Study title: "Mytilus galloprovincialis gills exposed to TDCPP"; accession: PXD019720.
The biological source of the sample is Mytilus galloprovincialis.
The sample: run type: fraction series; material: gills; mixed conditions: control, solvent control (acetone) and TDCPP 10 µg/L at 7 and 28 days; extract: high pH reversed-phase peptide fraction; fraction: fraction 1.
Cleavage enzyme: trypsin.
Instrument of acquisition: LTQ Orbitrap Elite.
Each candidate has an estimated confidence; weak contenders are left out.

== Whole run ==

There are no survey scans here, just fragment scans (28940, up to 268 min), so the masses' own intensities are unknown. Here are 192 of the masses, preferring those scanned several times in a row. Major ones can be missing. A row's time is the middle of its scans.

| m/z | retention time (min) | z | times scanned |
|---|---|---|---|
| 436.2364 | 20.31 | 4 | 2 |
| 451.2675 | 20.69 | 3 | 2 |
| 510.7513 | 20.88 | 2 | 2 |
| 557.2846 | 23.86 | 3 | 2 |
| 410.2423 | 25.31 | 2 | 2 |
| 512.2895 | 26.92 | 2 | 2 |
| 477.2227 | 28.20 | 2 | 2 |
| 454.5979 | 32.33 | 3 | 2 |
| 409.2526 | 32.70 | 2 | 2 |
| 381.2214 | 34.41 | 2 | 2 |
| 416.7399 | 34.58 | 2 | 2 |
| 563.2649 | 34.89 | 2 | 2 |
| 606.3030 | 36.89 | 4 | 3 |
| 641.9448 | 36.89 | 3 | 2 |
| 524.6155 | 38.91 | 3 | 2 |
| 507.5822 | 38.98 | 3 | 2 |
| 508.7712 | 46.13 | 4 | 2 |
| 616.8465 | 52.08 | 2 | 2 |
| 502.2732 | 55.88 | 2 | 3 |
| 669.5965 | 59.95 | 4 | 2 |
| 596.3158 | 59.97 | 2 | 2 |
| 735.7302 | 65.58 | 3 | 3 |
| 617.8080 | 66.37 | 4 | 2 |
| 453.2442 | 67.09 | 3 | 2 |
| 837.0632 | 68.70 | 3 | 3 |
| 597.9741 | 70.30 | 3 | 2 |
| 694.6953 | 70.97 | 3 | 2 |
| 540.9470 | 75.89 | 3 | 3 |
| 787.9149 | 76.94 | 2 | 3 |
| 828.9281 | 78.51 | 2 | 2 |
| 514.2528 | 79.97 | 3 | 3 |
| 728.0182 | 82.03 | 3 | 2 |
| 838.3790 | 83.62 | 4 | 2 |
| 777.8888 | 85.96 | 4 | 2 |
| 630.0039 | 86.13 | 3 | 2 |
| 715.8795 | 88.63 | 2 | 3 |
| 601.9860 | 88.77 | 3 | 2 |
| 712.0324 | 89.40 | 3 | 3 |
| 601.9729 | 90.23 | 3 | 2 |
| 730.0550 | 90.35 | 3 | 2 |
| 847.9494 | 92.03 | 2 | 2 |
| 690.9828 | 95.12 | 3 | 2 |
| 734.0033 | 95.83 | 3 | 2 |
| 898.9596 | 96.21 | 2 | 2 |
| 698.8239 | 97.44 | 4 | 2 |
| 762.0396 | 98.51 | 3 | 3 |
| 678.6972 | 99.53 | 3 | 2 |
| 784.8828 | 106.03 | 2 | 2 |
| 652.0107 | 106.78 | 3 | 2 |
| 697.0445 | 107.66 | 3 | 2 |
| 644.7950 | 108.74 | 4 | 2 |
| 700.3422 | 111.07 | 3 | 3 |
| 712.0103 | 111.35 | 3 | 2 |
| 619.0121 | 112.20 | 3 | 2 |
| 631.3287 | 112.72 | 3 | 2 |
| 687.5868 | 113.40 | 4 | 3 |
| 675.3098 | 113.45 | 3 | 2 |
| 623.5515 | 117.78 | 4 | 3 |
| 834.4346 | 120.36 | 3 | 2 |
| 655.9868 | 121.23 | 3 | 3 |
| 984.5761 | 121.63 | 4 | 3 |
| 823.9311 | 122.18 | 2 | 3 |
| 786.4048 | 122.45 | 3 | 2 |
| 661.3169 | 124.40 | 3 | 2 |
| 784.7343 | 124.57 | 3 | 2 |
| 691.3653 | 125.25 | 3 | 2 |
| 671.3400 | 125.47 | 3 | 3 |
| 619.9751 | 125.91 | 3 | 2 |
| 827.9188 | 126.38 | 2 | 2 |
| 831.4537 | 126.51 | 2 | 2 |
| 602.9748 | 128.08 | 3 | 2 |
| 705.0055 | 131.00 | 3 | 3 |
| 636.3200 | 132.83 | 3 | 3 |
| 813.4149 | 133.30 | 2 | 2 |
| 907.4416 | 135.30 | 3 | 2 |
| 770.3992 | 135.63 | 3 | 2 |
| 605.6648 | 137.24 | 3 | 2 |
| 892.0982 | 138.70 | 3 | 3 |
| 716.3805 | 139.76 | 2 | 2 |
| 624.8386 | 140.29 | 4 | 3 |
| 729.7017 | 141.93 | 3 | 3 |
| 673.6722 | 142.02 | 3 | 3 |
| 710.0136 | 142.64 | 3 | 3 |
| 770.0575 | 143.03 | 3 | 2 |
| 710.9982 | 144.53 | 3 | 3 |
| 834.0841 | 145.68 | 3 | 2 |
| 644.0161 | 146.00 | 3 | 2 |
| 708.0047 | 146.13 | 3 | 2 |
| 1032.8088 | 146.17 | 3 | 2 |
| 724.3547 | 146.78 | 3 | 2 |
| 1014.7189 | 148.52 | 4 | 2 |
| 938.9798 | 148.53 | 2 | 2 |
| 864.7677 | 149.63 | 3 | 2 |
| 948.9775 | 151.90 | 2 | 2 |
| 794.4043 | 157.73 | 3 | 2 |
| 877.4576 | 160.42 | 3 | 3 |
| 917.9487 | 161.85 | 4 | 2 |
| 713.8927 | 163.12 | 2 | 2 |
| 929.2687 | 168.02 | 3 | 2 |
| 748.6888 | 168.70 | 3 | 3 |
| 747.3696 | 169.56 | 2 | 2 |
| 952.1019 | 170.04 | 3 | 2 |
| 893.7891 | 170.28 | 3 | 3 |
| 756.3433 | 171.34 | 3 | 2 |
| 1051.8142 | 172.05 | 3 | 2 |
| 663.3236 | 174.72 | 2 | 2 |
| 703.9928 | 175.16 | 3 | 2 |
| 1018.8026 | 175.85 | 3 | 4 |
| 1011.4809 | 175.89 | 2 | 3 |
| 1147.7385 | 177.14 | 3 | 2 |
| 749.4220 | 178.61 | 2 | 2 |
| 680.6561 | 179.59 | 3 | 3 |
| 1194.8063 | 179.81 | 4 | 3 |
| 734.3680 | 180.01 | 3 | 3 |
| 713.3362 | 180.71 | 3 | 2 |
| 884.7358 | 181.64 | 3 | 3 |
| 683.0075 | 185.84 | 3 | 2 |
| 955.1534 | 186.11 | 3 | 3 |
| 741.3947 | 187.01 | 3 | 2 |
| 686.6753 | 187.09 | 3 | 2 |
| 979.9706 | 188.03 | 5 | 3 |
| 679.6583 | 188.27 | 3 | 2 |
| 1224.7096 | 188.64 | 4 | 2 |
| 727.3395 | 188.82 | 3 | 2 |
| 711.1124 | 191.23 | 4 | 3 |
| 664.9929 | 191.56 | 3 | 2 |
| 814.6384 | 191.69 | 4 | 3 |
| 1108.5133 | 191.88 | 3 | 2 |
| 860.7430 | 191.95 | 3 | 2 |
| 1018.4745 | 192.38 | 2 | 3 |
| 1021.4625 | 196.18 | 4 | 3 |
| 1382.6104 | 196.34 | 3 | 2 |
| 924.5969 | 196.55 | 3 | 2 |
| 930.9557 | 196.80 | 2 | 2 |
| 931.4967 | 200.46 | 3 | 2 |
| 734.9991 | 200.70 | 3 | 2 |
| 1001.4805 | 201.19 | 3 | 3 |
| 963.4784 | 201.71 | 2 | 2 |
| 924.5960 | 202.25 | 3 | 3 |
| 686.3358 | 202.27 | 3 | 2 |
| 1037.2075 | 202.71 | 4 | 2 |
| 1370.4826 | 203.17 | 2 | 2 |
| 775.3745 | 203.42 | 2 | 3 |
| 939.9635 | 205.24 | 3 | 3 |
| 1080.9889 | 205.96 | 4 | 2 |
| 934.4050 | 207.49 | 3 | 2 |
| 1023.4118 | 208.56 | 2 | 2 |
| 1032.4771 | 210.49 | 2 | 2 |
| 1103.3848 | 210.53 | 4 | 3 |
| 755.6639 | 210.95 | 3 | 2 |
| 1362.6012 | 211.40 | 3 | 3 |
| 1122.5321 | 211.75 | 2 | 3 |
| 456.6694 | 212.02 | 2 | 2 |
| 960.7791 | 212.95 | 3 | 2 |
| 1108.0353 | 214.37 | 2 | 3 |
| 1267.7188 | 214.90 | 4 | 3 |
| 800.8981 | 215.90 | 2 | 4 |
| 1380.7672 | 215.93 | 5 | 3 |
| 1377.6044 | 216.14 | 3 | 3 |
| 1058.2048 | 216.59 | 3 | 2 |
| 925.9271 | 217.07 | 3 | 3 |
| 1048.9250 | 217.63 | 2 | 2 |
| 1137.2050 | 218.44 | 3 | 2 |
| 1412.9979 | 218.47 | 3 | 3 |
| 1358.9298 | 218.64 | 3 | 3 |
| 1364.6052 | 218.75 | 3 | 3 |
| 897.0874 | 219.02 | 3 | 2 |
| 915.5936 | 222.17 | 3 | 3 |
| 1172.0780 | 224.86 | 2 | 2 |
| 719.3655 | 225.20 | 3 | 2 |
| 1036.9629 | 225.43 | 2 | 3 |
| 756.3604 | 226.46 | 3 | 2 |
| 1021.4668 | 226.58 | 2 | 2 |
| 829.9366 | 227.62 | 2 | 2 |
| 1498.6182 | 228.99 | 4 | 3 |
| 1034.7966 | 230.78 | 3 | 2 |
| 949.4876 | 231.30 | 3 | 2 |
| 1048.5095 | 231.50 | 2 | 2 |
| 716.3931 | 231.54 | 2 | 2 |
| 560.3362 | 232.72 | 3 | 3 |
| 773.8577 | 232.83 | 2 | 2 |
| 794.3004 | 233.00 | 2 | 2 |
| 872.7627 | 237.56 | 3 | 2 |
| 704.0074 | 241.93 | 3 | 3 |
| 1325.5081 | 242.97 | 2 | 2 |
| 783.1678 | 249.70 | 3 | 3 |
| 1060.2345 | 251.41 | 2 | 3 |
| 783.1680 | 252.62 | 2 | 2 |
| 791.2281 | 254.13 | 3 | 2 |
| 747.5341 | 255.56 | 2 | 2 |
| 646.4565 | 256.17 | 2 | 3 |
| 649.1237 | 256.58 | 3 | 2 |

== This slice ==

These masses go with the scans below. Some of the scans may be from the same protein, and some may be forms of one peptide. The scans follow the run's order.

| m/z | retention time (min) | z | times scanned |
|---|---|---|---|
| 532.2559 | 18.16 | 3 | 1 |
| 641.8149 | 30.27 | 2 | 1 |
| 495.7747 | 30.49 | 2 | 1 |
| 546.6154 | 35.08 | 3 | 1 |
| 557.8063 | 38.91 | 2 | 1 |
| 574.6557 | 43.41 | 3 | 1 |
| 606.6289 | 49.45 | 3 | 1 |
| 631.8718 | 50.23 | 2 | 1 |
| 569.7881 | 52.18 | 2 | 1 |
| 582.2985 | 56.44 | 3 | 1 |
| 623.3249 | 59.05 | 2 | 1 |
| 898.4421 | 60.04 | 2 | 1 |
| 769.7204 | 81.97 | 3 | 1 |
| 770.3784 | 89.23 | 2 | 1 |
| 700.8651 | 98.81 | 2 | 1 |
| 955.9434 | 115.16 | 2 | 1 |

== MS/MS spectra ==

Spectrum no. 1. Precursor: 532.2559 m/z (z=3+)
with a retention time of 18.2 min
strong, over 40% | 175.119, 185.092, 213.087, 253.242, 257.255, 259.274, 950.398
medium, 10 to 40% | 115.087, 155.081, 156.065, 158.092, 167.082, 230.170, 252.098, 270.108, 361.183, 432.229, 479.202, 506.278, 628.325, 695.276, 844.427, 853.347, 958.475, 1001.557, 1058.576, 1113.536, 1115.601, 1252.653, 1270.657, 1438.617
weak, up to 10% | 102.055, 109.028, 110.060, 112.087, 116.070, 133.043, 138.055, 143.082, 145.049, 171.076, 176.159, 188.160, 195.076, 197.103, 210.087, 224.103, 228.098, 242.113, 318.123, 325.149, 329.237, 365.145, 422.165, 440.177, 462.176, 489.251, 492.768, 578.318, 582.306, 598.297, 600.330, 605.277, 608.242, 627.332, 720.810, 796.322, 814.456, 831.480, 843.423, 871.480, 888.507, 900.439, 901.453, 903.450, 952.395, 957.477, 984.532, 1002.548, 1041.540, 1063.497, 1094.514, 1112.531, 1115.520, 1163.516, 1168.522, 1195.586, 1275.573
Leading candidate: (tmt)-SDGRPGTSESGC(cam)R (0.90)
Protein: Rho GTPase-activating protein 5 (MGAL_10B048905, A0A8B6EHE7)
Ion assignments:
m/z 175.119: y1
m/z 479.202: y4
m/z 608.242: y5
m/z 695.276: y6
m/z 796.322: y7
m/z 853.347: y8
m/z 950.398: y9
m/z 1163.516: y11
m/z 432.229: b2
m/z 489.251: b3
m/z 158.092: y1-NH3
m/z 318.123: y2-NH3
m/z 462.176: y4-NH3
m/z 628.325: b4-NH3
m/z 102.055: imm E
m/z 112.087: imm R-NH3
m/z 133.043: imm C(cam)
m/z 230.170: whole tag

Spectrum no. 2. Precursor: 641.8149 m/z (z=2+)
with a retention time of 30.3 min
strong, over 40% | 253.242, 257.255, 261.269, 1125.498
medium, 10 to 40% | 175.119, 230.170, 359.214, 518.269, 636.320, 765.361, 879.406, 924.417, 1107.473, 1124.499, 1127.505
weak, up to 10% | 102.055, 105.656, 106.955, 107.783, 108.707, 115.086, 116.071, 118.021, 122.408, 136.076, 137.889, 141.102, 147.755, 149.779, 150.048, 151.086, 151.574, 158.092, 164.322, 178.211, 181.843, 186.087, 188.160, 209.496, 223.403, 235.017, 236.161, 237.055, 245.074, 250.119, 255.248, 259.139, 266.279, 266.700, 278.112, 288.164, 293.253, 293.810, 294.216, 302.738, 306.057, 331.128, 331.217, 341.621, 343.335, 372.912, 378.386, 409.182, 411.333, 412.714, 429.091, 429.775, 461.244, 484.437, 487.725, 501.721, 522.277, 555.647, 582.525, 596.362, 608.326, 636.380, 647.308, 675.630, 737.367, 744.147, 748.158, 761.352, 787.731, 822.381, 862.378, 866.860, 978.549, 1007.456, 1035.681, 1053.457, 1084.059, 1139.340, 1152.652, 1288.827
Leading candidate: (tmt)-EYNEGGQTR (0.99)
Protein: Uncharacterized protein (MGAL_10B088309, A0A8B6G622)
Ion assignments:
m/z 175.119: y1
m/z 461.244: y4
m/z 518.269: y5
m/z 647.308: y6
m/z 761.352: y7
m/z 924.417: y8
m/z 359.214: b1
m/z 522.277: b2
m/z 636.320: b3
m/z 765.361: b4
m/z 822.381: b5
m/z 879.406: b6
m/z 1007.456: b7
m/z 158.092: y1-NH3
m/z 259.139: y2-NH3
m/z 862.378: b6-NH3
m/z 331.217: a1
m/z 608.326: a3
m/z 737.367: a4
m/z 102.055: imm E
m/z 136.076: imm Y
m/z 230.170: whole tag

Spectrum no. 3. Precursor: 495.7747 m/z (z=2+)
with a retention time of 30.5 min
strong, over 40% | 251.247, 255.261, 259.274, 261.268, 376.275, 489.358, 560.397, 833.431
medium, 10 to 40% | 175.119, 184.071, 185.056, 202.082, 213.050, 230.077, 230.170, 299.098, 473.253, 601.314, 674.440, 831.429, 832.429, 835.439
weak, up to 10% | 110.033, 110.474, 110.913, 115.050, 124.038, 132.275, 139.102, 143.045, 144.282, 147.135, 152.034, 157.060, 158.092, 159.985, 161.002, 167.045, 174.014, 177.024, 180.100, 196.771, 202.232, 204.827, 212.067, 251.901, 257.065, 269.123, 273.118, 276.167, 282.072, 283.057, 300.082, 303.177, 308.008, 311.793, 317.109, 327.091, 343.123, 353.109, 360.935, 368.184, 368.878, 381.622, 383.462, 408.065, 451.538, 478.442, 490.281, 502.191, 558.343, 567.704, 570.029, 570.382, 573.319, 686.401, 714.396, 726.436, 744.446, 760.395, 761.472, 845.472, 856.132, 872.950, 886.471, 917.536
Leading candidate: NDSNAIK(tmt) (0.98)
Protein: ADP/ATP translocase (MGAL_10B012675, A0A8B6GV47)
Ion assignments:
m/z 376.275: y1
m/z 489.358: y2
m/z 560.397: y3
m/z 674.440: y4
m/z 761.472: y5
m/z 230.077: b2
m/z 317.109: b3
m/z 502.191: b5
m/z 744.446: y5-NH3
m/z 212.067: b2-H2O
m/z 213.050: b2-NH3
m/z 299.098: b3-H2O
m/z 300.082: b3-NH3
m/z 202.082: a2
m/z 273.118: int(SNA)
m/z 230.170: whole tag

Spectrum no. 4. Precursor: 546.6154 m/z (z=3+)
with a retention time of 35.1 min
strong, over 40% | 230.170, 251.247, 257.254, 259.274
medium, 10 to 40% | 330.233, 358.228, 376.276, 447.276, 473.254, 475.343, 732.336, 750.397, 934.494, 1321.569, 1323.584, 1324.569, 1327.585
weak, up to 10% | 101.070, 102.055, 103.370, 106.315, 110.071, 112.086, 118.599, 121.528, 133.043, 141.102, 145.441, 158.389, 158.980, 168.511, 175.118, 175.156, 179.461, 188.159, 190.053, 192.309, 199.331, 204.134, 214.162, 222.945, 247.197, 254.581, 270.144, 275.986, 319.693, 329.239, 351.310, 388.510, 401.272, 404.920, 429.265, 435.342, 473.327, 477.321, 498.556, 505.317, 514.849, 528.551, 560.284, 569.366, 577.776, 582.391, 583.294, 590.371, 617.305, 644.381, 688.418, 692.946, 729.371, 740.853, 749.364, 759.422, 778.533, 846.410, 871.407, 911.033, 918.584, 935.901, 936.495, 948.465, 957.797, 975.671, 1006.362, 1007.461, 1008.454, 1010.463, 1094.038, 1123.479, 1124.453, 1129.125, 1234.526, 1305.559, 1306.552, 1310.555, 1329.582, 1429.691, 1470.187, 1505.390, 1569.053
Leading candidate: (tmt)-QDSGDRC(cam)DVK(tmt) (0.99)
Protein: Filamin (MGAL_10B076693, A0A8B6H907)
Ion assignments:
m/z 376.276: y1
m/z 475.343: y2
m/z 590.371: y3
m/z 750.397: y4
m/z 583.294: y8^2
m/z 358.228: b1
m/z 473.254: b2
m/z 560.284: b3
m/z 617.305: b4
m/z 732.336: b5
m/z 871.407: b6-NH3
m/z 330.233: a1
m/z 101.070: imm Q
m/z 112.086: imm R-NH3
m/z 133.043: imm C(cam)
m/z 230.170: whole tag

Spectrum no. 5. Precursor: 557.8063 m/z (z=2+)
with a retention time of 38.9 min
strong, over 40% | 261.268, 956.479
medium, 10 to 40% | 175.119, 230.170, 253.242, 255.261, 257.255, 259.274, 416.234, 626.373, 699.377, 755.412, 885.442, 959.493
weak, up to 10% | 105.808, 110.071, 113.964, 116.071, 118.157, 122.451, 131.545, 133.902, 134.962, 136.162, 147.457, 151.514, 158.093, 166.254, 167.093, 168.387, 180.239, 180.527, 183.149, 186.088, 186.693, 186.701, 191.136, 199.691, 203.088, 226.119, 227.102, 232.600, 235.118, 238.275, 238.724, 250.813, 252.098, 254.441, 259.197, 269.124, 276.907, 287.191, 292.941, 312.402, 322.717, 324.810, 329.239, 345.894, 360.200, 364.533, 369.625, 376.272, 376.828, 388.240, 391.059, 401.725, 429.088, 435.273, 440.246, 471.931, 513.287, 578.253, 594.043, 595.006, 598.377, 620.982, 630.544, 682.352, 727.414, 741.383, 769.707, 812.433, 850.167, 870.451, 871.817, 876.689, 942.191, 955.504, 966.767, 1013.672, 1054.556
Leading candidate: (tmt)-GEPIEGQR (0.99)
Protein: Cell wall hydrolase SleB domain-containing protein (MGAL_10B046988, A0A8B6GNF2)
Ion assignments:
m/z 175.119: y1
m/z 360.200: y3
m/z 699.377: y6
m/z 287.191: b1
m/z 416.234: b2
m/z 513.287: b3
m/z 626.373: b4
m/z 755.412: b5
m/z 812.433: b6
m/z 158.093: y1-NH3
m/z 682.352: y6-NH3
m/z 259.197: a1
m/z 388.240: a2
m/z 598.377: a4
m/z 727.414: a5
m/z 230.170: whole tag

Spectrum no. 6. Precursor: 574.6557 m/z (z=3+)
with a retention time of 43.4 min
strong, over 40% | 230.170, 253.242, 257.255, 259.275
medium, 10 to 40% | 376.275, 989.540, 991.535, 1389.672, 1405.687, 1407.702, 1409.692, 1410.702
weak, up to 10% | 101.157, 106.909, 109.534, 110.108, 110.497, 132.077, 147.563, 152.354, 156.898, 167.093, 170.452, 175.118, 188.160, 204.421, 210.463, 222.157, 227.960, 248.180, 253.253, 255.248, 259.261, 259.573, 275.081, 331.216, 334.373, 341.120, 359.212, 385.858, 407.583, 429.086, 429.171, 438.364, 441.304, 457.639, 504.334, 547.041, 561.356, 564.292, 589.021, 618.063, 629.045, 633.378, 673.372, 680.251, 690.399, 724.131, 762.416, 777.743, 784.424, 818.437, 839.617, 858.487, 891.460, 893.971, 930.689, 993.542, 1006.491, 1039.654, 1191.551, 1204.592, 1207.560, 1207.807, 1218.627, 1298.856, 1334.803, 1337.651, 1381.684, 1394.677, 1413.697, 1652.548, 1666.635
Leading candidate: (tmt)-EK(tmt)DEEEQK(tmt) (0.90)
Protein: Nuclear migration protein nudC (MGAL_10B074680, A0A8B6GXZ3)
Ion assignments:
m/z 376.275: y1
m/z 504.334: y2
m/z 633.378: y3
m/z 762.416: y4
m/z 891.460: y5
m/z 1006.491: y6
m/z 359.212: b1
m/z 1218.627: b6
m/z 673.372: y7-H2O^2
m/z 331.216: a1
m/z 230.170: whole tag

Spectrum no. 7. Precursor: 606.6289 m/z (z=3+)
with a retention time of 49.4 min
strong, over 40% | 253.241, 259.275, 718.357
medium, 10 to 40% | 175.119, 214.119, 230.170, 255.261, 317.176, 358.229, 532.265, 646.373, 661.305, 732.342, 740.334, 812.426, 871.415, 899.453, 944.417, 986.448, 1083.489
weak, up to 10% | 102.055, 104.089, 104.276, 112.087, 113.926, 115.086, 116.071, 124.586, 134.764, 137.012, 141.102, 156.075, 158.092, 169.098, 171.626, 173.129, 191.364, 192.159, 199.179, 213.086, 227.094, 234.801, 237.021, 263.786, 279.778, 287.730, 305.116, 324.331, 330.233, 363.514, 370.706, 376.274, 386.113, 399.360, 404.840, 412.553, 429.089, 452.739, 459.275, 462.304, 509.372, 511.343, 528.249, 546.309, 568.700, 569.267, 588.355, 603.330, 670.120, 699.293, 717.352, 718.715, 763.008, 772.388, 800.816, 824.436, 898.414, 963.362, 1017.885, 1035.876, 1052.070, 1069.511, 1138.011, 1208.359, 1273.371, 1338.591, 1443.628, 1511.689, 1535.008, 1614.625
Leading candidate: (tmt)-QTSGDPDRAEGNWR (0.99)
Protein: Translation initiation factor 4B (MGAL_10B052296, A0A8B6EXI2)
Ion assignments:
m/z 175.119: y1
m/z 532.265: y4
m/z 661.305: y5
m/z 732.342: y6
m/z 358.229: b1
m/z 459.275: b2
m/z 546.309: b3
m/z 603.330: b4
m/z 718.357: b5
m/z 158.092: y1-NH3
m/z 871.415: y7-NH3
m/z 986.448: y8-NH3
m/z 1083.489: y9-NH3
m/z 1443.628: y13-NH3
m/z 1069.511: b8-NH3
m/z 330.233: a1
m/z 569.267: int(PDRAE)
m/z 102.055: imm E
m/z 112.087: imm R-NH3
m/z 230.170: whole tag

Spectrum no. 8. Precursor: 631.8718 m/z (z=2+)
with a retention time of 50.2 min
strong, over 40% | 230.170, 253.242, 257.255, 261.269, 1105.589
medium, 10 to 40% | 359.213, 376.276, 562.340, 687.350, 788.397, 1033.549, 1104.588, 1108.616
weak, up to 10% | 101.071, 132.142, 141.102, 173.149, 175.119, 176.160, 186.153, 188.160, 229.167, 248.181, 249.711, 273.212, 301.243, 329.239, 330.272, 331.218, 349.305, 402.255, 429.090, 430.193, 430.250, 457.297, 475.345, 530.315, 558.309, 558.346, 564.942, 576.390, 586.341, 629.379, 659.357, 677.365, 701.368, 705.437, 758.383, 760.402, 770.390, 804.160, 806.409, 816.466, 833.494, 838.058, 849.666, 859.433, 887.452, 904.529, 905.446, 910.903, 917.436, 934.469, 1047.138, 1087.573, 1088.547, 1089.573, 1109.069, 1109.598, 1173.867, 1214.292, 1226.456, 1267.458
Leading candidate: (tmt)-EAQETVK(tmt) (0.99)
Protein: BBSome-interacting protein 1 (MGAL_10B084516, A0A8B6GZ46)
Ion assignments:
m/z 376.276: y1
m/z 475.345: y2
m/z 576.390: y3
m/z 705.437: y4
m/z 833.494: y5
m/z 904.529: y6
m/z 359.213: b1
m/z 430.250: b2
m/z 558.309: b3
m/z 687.350: b4
m/z 788.397: b5
m/z 816.466: y5-NH3
m/z 770.390: b5-H2O
m/z 331.218: a1
m/z 402.255: a2
m/z 530.315: a3
m/z 659.357: a4
m/z 760.402: a5
m/z 101.071: imm Q
m/z 230.170: whole tag

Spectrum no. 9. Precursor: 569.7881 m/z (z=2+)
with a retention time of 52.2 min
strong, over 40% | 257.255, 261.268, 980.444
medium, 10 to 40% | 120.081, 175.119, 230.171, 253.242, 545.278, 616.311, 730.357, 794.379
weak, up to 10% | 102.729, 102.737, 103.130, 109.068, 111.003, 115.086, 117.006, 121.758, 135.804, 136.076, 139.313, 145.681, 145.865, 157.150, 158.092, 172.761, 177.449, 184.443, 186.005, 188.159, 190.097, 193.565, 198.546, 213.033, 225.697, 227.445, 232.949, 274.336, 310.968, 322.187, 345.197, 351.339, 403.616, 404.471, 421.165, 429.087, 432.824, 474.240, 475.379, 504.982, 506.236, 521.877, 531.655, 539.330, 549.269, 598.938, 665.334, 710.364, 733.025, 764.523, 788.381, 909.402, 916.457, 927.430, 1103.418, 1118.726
Leading candidate: (tmt)-DEAANSFR (0.99)
Protein: Uncharacterized protein (AM593_09832, A0A3L5TTK4)
Ion assignments:
m/z 175.119: y1
m/z 322.187: y2
m/z 665.334: y6
m/z 794.379: y7
m/z 345.197: b1
m/z 474.240: b2
m/z 545.278: b3
m/z 616.311: b4
m/z 730.357: b5
m/z 158.092: y1-NH3
m/z 506.236: y4-NH3
m/z 120.081: imm F
m/z 230.171: whole tag

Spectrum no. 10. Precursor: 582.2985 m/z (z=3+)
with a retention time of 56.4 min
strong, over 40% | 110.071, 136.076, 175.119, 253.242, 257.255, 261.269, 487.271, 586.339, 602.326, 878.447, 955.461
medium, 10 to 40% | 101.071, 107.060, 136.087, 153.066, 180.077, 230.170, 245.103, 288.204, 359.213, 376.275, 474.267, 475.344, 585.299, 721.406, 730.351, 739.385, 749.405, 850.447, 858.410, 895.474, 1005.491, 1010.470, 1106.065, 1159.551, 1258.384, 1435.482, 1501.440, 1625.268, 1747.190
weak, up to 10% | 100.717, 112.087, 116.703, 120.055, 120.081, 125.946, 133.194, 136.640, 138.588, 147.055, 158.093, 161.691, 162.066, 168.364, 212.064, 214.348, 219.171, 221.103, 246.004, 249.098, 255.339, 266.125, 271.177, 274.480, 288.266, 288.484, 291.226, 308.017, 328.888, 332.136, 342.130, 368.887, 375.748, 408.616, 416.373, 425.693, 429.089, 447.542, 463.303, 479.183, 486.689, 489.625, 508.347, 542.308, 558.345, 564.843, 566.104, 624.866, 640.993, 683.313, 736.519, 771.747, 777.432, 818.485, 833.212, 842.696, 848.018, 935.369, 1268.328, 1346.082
Leading candidate: (tmt)-EQVYEQHQGELR (0.99)
Protein: Rho GTPase-activating protein 5 (MGAL_10B048905, A0A8B6EHE7)
Ion assignments:
m/z 175.119: y1
m/z 288.204: y2
m/z 474.267: y4
m/z 602.326: y5
m/z 739.385: y6
m/z 1159.551: y9
m/z 359.213: b1
m/z 487.271: b2
m/z 586.339: b3
m/z 749.405: b4
m/z 878.447: b5
m/z 158.093: y1-NH3
m/z 271.177: y2-NH3
m/z 585.299: y5-NH3
m/z 558.345: a3
m/z 721.406: a4
m/z 850.447: a5
m/z 266.125: int(QH)
m/z 101.071: imm Q
m/z 110.071: imm H
m/z 112.087: imm R-NH3
m/z 136.076: imm Y
m/z 230.170: whole tag

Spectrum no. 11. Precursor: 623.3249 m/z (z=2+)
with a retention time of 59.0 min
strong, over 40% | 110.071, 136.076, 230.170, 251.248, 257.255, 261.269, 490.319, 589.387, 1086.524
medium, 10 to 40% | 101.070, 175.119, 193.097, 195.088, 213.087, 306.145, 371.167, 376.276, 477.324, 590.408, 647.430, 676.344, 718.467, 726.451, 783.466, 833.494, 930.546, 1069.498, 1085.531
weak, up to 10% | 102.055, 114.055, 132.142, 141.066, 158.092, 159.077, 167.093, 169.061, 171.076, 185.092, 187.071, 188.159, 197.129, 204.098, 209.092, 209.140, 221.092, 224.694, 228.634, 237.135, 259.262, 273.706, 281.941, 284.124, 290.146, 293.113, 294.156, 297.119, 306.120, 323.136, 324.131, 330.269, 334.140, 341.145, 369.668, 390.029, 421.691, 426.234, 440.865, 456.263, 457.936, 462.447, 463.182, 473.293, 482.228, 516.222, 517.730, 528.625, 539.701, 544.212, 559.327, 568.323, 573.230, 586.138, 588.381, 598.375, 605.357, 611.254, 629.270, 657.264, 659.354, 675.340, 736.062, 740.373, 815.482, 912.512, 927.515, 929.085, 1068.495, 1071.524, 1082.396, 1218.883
Leading candidate: (ac)-AGYEGHVNK(tmt) (0.99)
Protein: Heterogeneous nuclear ribonucleoprotein L (MGAL_10B087621, A0A8B6DVD9)
Ion assignments:
m/z 376.276: y1
m/z 490.319: y2
m/z 589.387: y3
m/z 726.451: y4
m/z 783.466: y5
m/z 912.512: y6
m/z 114.055: b1
m/z 171.076: b2
m/z 334.140: b3
m/z 463.182: b4
m/z 657.264: b6
m/z 473.293: y2-NH3
m/z 369.668: b7-H2O^2
m/z 306.145: a3
m/z 629.270: a6
m/z 294.156: int(GHV)
m/z 306.120: int(EGH-H2O)
m/z 324.131: int(EGH)
m/z 102.055: imm E
m/z 110.071: imm H
m/z 136.076: imm Y
m/z 230.170: whole tag

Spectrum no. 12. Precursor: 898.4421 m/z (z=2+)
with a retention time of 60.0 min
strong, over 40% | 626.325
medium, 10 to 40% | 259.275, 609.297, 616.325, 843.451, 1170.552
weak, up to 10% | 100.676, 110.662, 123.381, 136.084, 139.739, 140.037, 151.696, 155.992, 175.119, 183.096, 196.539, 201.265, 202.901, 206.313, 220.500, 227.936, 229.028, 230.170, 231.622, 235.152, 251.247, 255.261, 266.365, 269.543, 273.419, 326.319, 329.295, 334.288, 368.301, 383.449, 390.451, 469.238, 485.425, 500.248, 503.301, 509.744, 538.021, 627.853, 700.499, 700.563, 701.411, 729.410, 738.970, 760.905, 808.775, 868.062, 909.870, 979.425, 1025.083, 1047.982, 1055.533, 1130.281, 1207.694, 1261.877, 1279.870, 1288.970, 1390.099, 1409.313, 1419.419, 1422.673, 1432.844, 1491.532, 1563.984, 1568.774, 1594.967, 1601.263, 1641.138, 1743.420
Leading candidate: (tmt)-GSQNLNPDDPPQER (0.99)
Protein: Uncharacterized protein (MGAL_10B072946, A0A8B6GGX9)
Ion assignments:
m/z 175.119: y1
m/z 626.325: y5
m/z 1422.673: y12
m/z 616.325: b4
m/z 729.410: b5
m/z 843.451: b6
m/z 1055.533: b8
m/z 1170.552: b9
m/z 609.297: y5-NH3
m/z 701.411: a5
m/z 230.170: whole tag

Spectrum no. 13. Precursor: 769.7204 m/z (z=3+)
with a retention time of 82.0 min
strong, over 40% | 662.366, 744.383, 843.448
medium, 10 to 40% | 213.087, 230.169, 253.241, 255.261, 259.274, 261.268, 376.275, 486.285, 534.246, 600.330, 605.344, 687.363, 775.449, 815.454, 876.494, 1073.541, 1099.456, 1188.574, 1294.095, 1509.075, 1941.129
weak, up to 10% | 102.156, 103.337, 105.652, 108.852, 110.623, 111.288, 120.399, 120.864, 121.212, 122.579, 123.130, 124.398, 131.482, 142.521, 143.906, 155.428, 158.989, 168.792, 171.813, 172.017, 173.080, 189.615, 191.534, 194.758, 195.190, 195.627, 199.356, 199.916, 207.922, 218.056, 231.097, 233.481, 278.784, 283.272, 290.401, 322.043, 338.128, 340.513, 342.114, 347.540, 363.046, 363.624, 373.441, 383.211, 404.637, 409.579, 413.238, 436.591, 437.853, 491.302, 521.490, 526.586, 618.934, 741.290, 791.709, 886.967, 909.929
Leading candidate: (tmt)-AANNSGVTENDETLGNDK(tmt) (0.99)
Protein: Coronin-1B/1C/6 (MGAL_10B050757, A0A8B6EMU2)
Ion assignments:
m/z 376.275: y1
m/z 491.302: y2
m/z 605.344: y3
m/z 662.366: y4
m/z 775.449: y5
m/z 876.494: y6
m/z 486.285: b3
m/z 600.330: b4
m/z 687.363: b5
m/z 744.383: b6
m/z 843.448: b7
m/z 1073.541: b9
m/z 815.454: a7
m/z 230.169: whole tag

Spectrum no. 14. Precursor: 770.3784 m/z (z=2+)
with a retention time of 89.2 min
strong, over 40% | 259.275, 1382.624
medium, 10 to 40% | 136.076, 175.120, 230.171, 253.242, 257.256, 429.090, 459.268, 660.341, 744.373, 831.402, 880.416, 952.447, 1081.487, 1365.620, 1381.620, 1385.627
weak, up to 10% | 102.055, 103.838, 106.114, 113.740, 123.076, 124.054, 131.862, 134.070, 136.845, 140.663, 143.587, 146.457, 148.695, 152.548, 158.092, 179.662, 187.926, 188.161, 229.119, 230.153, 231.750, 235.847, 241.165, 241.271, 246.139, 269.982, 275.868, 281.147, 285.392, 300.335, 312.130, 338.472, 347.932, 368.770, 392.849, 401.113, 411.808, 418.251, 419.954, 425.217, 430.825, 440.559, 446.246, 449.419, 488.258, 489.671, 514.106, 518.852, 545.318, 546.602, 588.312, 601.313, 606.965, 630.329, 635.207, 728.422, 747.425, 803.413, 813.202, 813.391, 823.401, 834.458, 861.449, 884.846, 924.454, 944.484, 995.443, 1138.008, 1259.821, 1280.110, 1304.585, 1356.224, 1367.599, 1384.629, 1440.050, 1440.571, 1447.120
Leading candidate: (tmt)-SEVDYEEIGNR (0.99)
Protein: Filamin (MGAL_10B076693, A0A8B6H907)
Ion assignments:
m/z 175.120: y1
m/z 459.268: y4
m/z 588.312: y5
m/z 880.416: y7
m/z 995.443: y8
m/z 446.246: b2
m/z 545.318: b3
m/z 660.341: b4
m/z 823.401: b5
m/z 952.447: b6
m/z 1081.487: b7
m/z 158.092: y1-NH3
m/z 418.251: a2
m/z 924.454: a6
m/z 102.055: imm E
m/z 136.076: imm Y
m/z 230.171: whole tag

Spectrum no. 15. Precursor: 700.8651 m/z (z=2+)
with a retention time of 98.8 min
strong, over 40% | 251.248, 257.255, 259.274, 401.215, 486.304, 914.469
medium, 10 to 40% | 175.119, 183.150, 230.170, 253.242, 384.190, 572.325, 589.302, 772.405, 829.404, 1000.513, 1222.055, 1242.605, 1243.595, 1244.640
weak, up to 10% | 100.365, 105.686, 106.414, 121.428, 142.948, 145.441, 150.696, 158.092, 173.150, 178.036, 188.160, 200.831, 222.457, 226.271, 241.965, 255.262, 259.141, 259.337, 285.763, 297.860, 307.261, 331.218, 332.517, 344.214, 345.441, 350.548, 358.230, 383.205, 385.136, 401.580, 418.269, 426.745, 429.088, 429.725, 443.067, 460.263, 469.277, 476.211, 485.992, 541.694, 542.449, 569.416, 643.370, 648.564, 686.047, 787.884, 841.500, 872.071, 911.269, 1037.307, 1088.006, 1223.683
Leading candidate: (tmt)-NLDAEIDPER (0.98)
Protein: Signal recognition particle subunit SRP72 (MGAL_10B013999, A0A8B6BIF3)
Ion assignments:
m/z 175.119: y1
m/z 401.215: y3
m/z 829.404: y7
m/z 344.214: b1
m/z 572.325: b3
m/z 772.405: b5
m/z 1000.513: b7
m/z 158.092: y1-NH3
m/z 383.205: y3-H2O
m/z 384.190: y3-NH3
m/z 230.170: whole tag

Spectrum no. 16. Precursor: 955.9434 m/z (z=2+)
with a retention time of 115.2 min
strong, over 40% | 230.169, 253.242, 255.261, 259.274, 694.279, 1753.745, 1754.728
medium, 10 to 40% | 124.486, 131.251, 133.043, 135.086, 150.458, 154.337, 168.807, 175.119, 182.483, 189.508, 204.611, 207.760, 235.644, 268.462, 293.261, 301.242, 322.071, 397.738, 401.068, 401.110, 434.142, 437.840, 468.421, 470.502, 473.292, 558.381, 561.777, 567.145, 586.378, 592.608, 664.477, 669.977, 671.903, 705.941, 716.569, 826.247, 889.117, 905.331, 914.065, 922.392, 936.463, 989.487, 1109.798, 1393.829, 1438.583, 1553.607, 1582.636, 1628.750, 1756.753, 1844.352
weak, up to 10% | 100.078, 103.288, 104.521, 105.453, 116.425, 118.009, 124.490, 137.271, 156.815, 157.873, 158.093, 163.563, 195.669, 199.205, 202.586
Leading candidate: (tmt)-VGSLC(cam)QDIDEC(cam)TER (0.80)
Protein: Uncharacterized protein (MGAL_10B012551, A0A8B6H523), if the peptide is right
Ion assignments:
m/z 175.119: y1
m/z 694.279: y5
m/z 922.392: y7
m/z 1438.583: y11
m/z 1582.636: y13
m/z 473.292: b3
m/z 586.378: b4
m/z 989.487: b7
m/z 158.093: y1-NH3
m/z 301.242: a1
m/z 558.381: a4
m/z 133.043: imm C(cam)
m/z 230.169: whole tag

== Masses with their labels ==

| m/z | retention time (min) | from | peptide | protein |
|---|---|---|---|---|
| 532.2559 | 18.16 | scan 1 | (tmt)-SDGRPGTSESGC(cam)R | Rho GTPase-activating protein 5 (A0A8B6EHE7) |
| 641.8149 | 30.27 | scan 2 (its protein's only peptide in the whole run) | (tmt)-EYNEGGQTR | Uncharacterized protein (A0A8B6G622) (rests on one peptide) |
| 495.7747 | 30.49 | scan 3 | NDSNAIK(tmt) | ADP/ATP translocase (A0A8B6GV47) |
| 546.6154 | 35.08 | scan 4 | (tmt)-QDSGDRC(cam)DVK(tmt) | Filamin (A0A8B6H907) |
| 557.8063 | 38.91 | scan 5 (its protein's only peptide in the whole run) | (tmt)-GEPIEGQR | Cell wall hydrolase SleB domain-containing protein (A0A8B6GNF2) (rests on one peptide) |
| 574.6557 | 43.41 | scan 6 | (tmt)-EK(tmt)DEEEQK(tmt) | Nuclear migration protein nudC (A0A8B6GXZ3) |
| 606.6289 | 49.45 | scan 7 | (tmt)-QTSGDPDRAEGNWR | Translation initiation factor 4B (A0A8B6EXI2) |
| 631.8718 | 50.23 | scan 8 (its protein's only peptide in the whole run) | (tmt)-EAQETVK(tmt) | BBSome-interacting protein 1 (A0A8B6GZ46) (rests on one peptide) |
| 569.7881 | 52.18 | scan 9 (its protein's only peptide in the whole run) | (tmt)-DEAANSFR | Uncharacterized protein (A0A3L5TTK4) (rests on one peptide) |
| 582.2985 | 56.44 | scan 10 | (tmt)-EQVYEQHQGELR | Rho GTPase-activating protein 5 (A0A8B6EHE7) |
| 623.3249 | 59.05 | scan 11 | (ac)-AGYEGHVNK(tmt) | Heterogeneous nuclear ribonucleoprotein L (A0A8B6DVD9) |
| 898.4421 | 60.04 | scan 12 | (tmt)-GSQNLNPDDPPQER | Uncharacterized protein (A0A8B6GGX9) |
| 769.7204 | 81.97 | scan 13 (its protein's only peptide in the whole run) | (tmt)-AANNSGVTENDETLGNDK(tmt) | Coronin-1B/1C/6 (A0A8B6EMU2) (rests on one peptide) |
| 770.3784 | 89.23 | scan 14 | (tmt)-SEVDYEEIGNR | Filamin (A0A8B6H907) |
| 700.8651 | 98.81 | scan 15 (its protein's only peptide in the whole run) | (tmt)-NLDAEIDPER | Signal recognition particle subunit SRP72 (A0A8B6BIF3) (rests on one peptide) |
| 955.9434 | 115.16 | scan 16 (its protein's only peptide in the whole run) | (tmt)-VGSLC(cam)QDIDEC(cam)TER (uncertain) | Uncharacterized protein (A0A8B6H523), if the peptide is right (rests on one peptide) |

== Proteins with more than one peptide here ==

- Scans 1 and 10: 2 peptides of Rho GTPase-activating protein 5 (MGAL_10B048905, A0A8B6EHE7). These scans cover residues 477-488 and 1410-1422 of its 1518 residues.
- Scans 4 and 14: 2 peptides of Filamin (MGAL_10B076693, A0A8B6H907). These scans cover residues 127-136 and 302-312 of its 855 residues.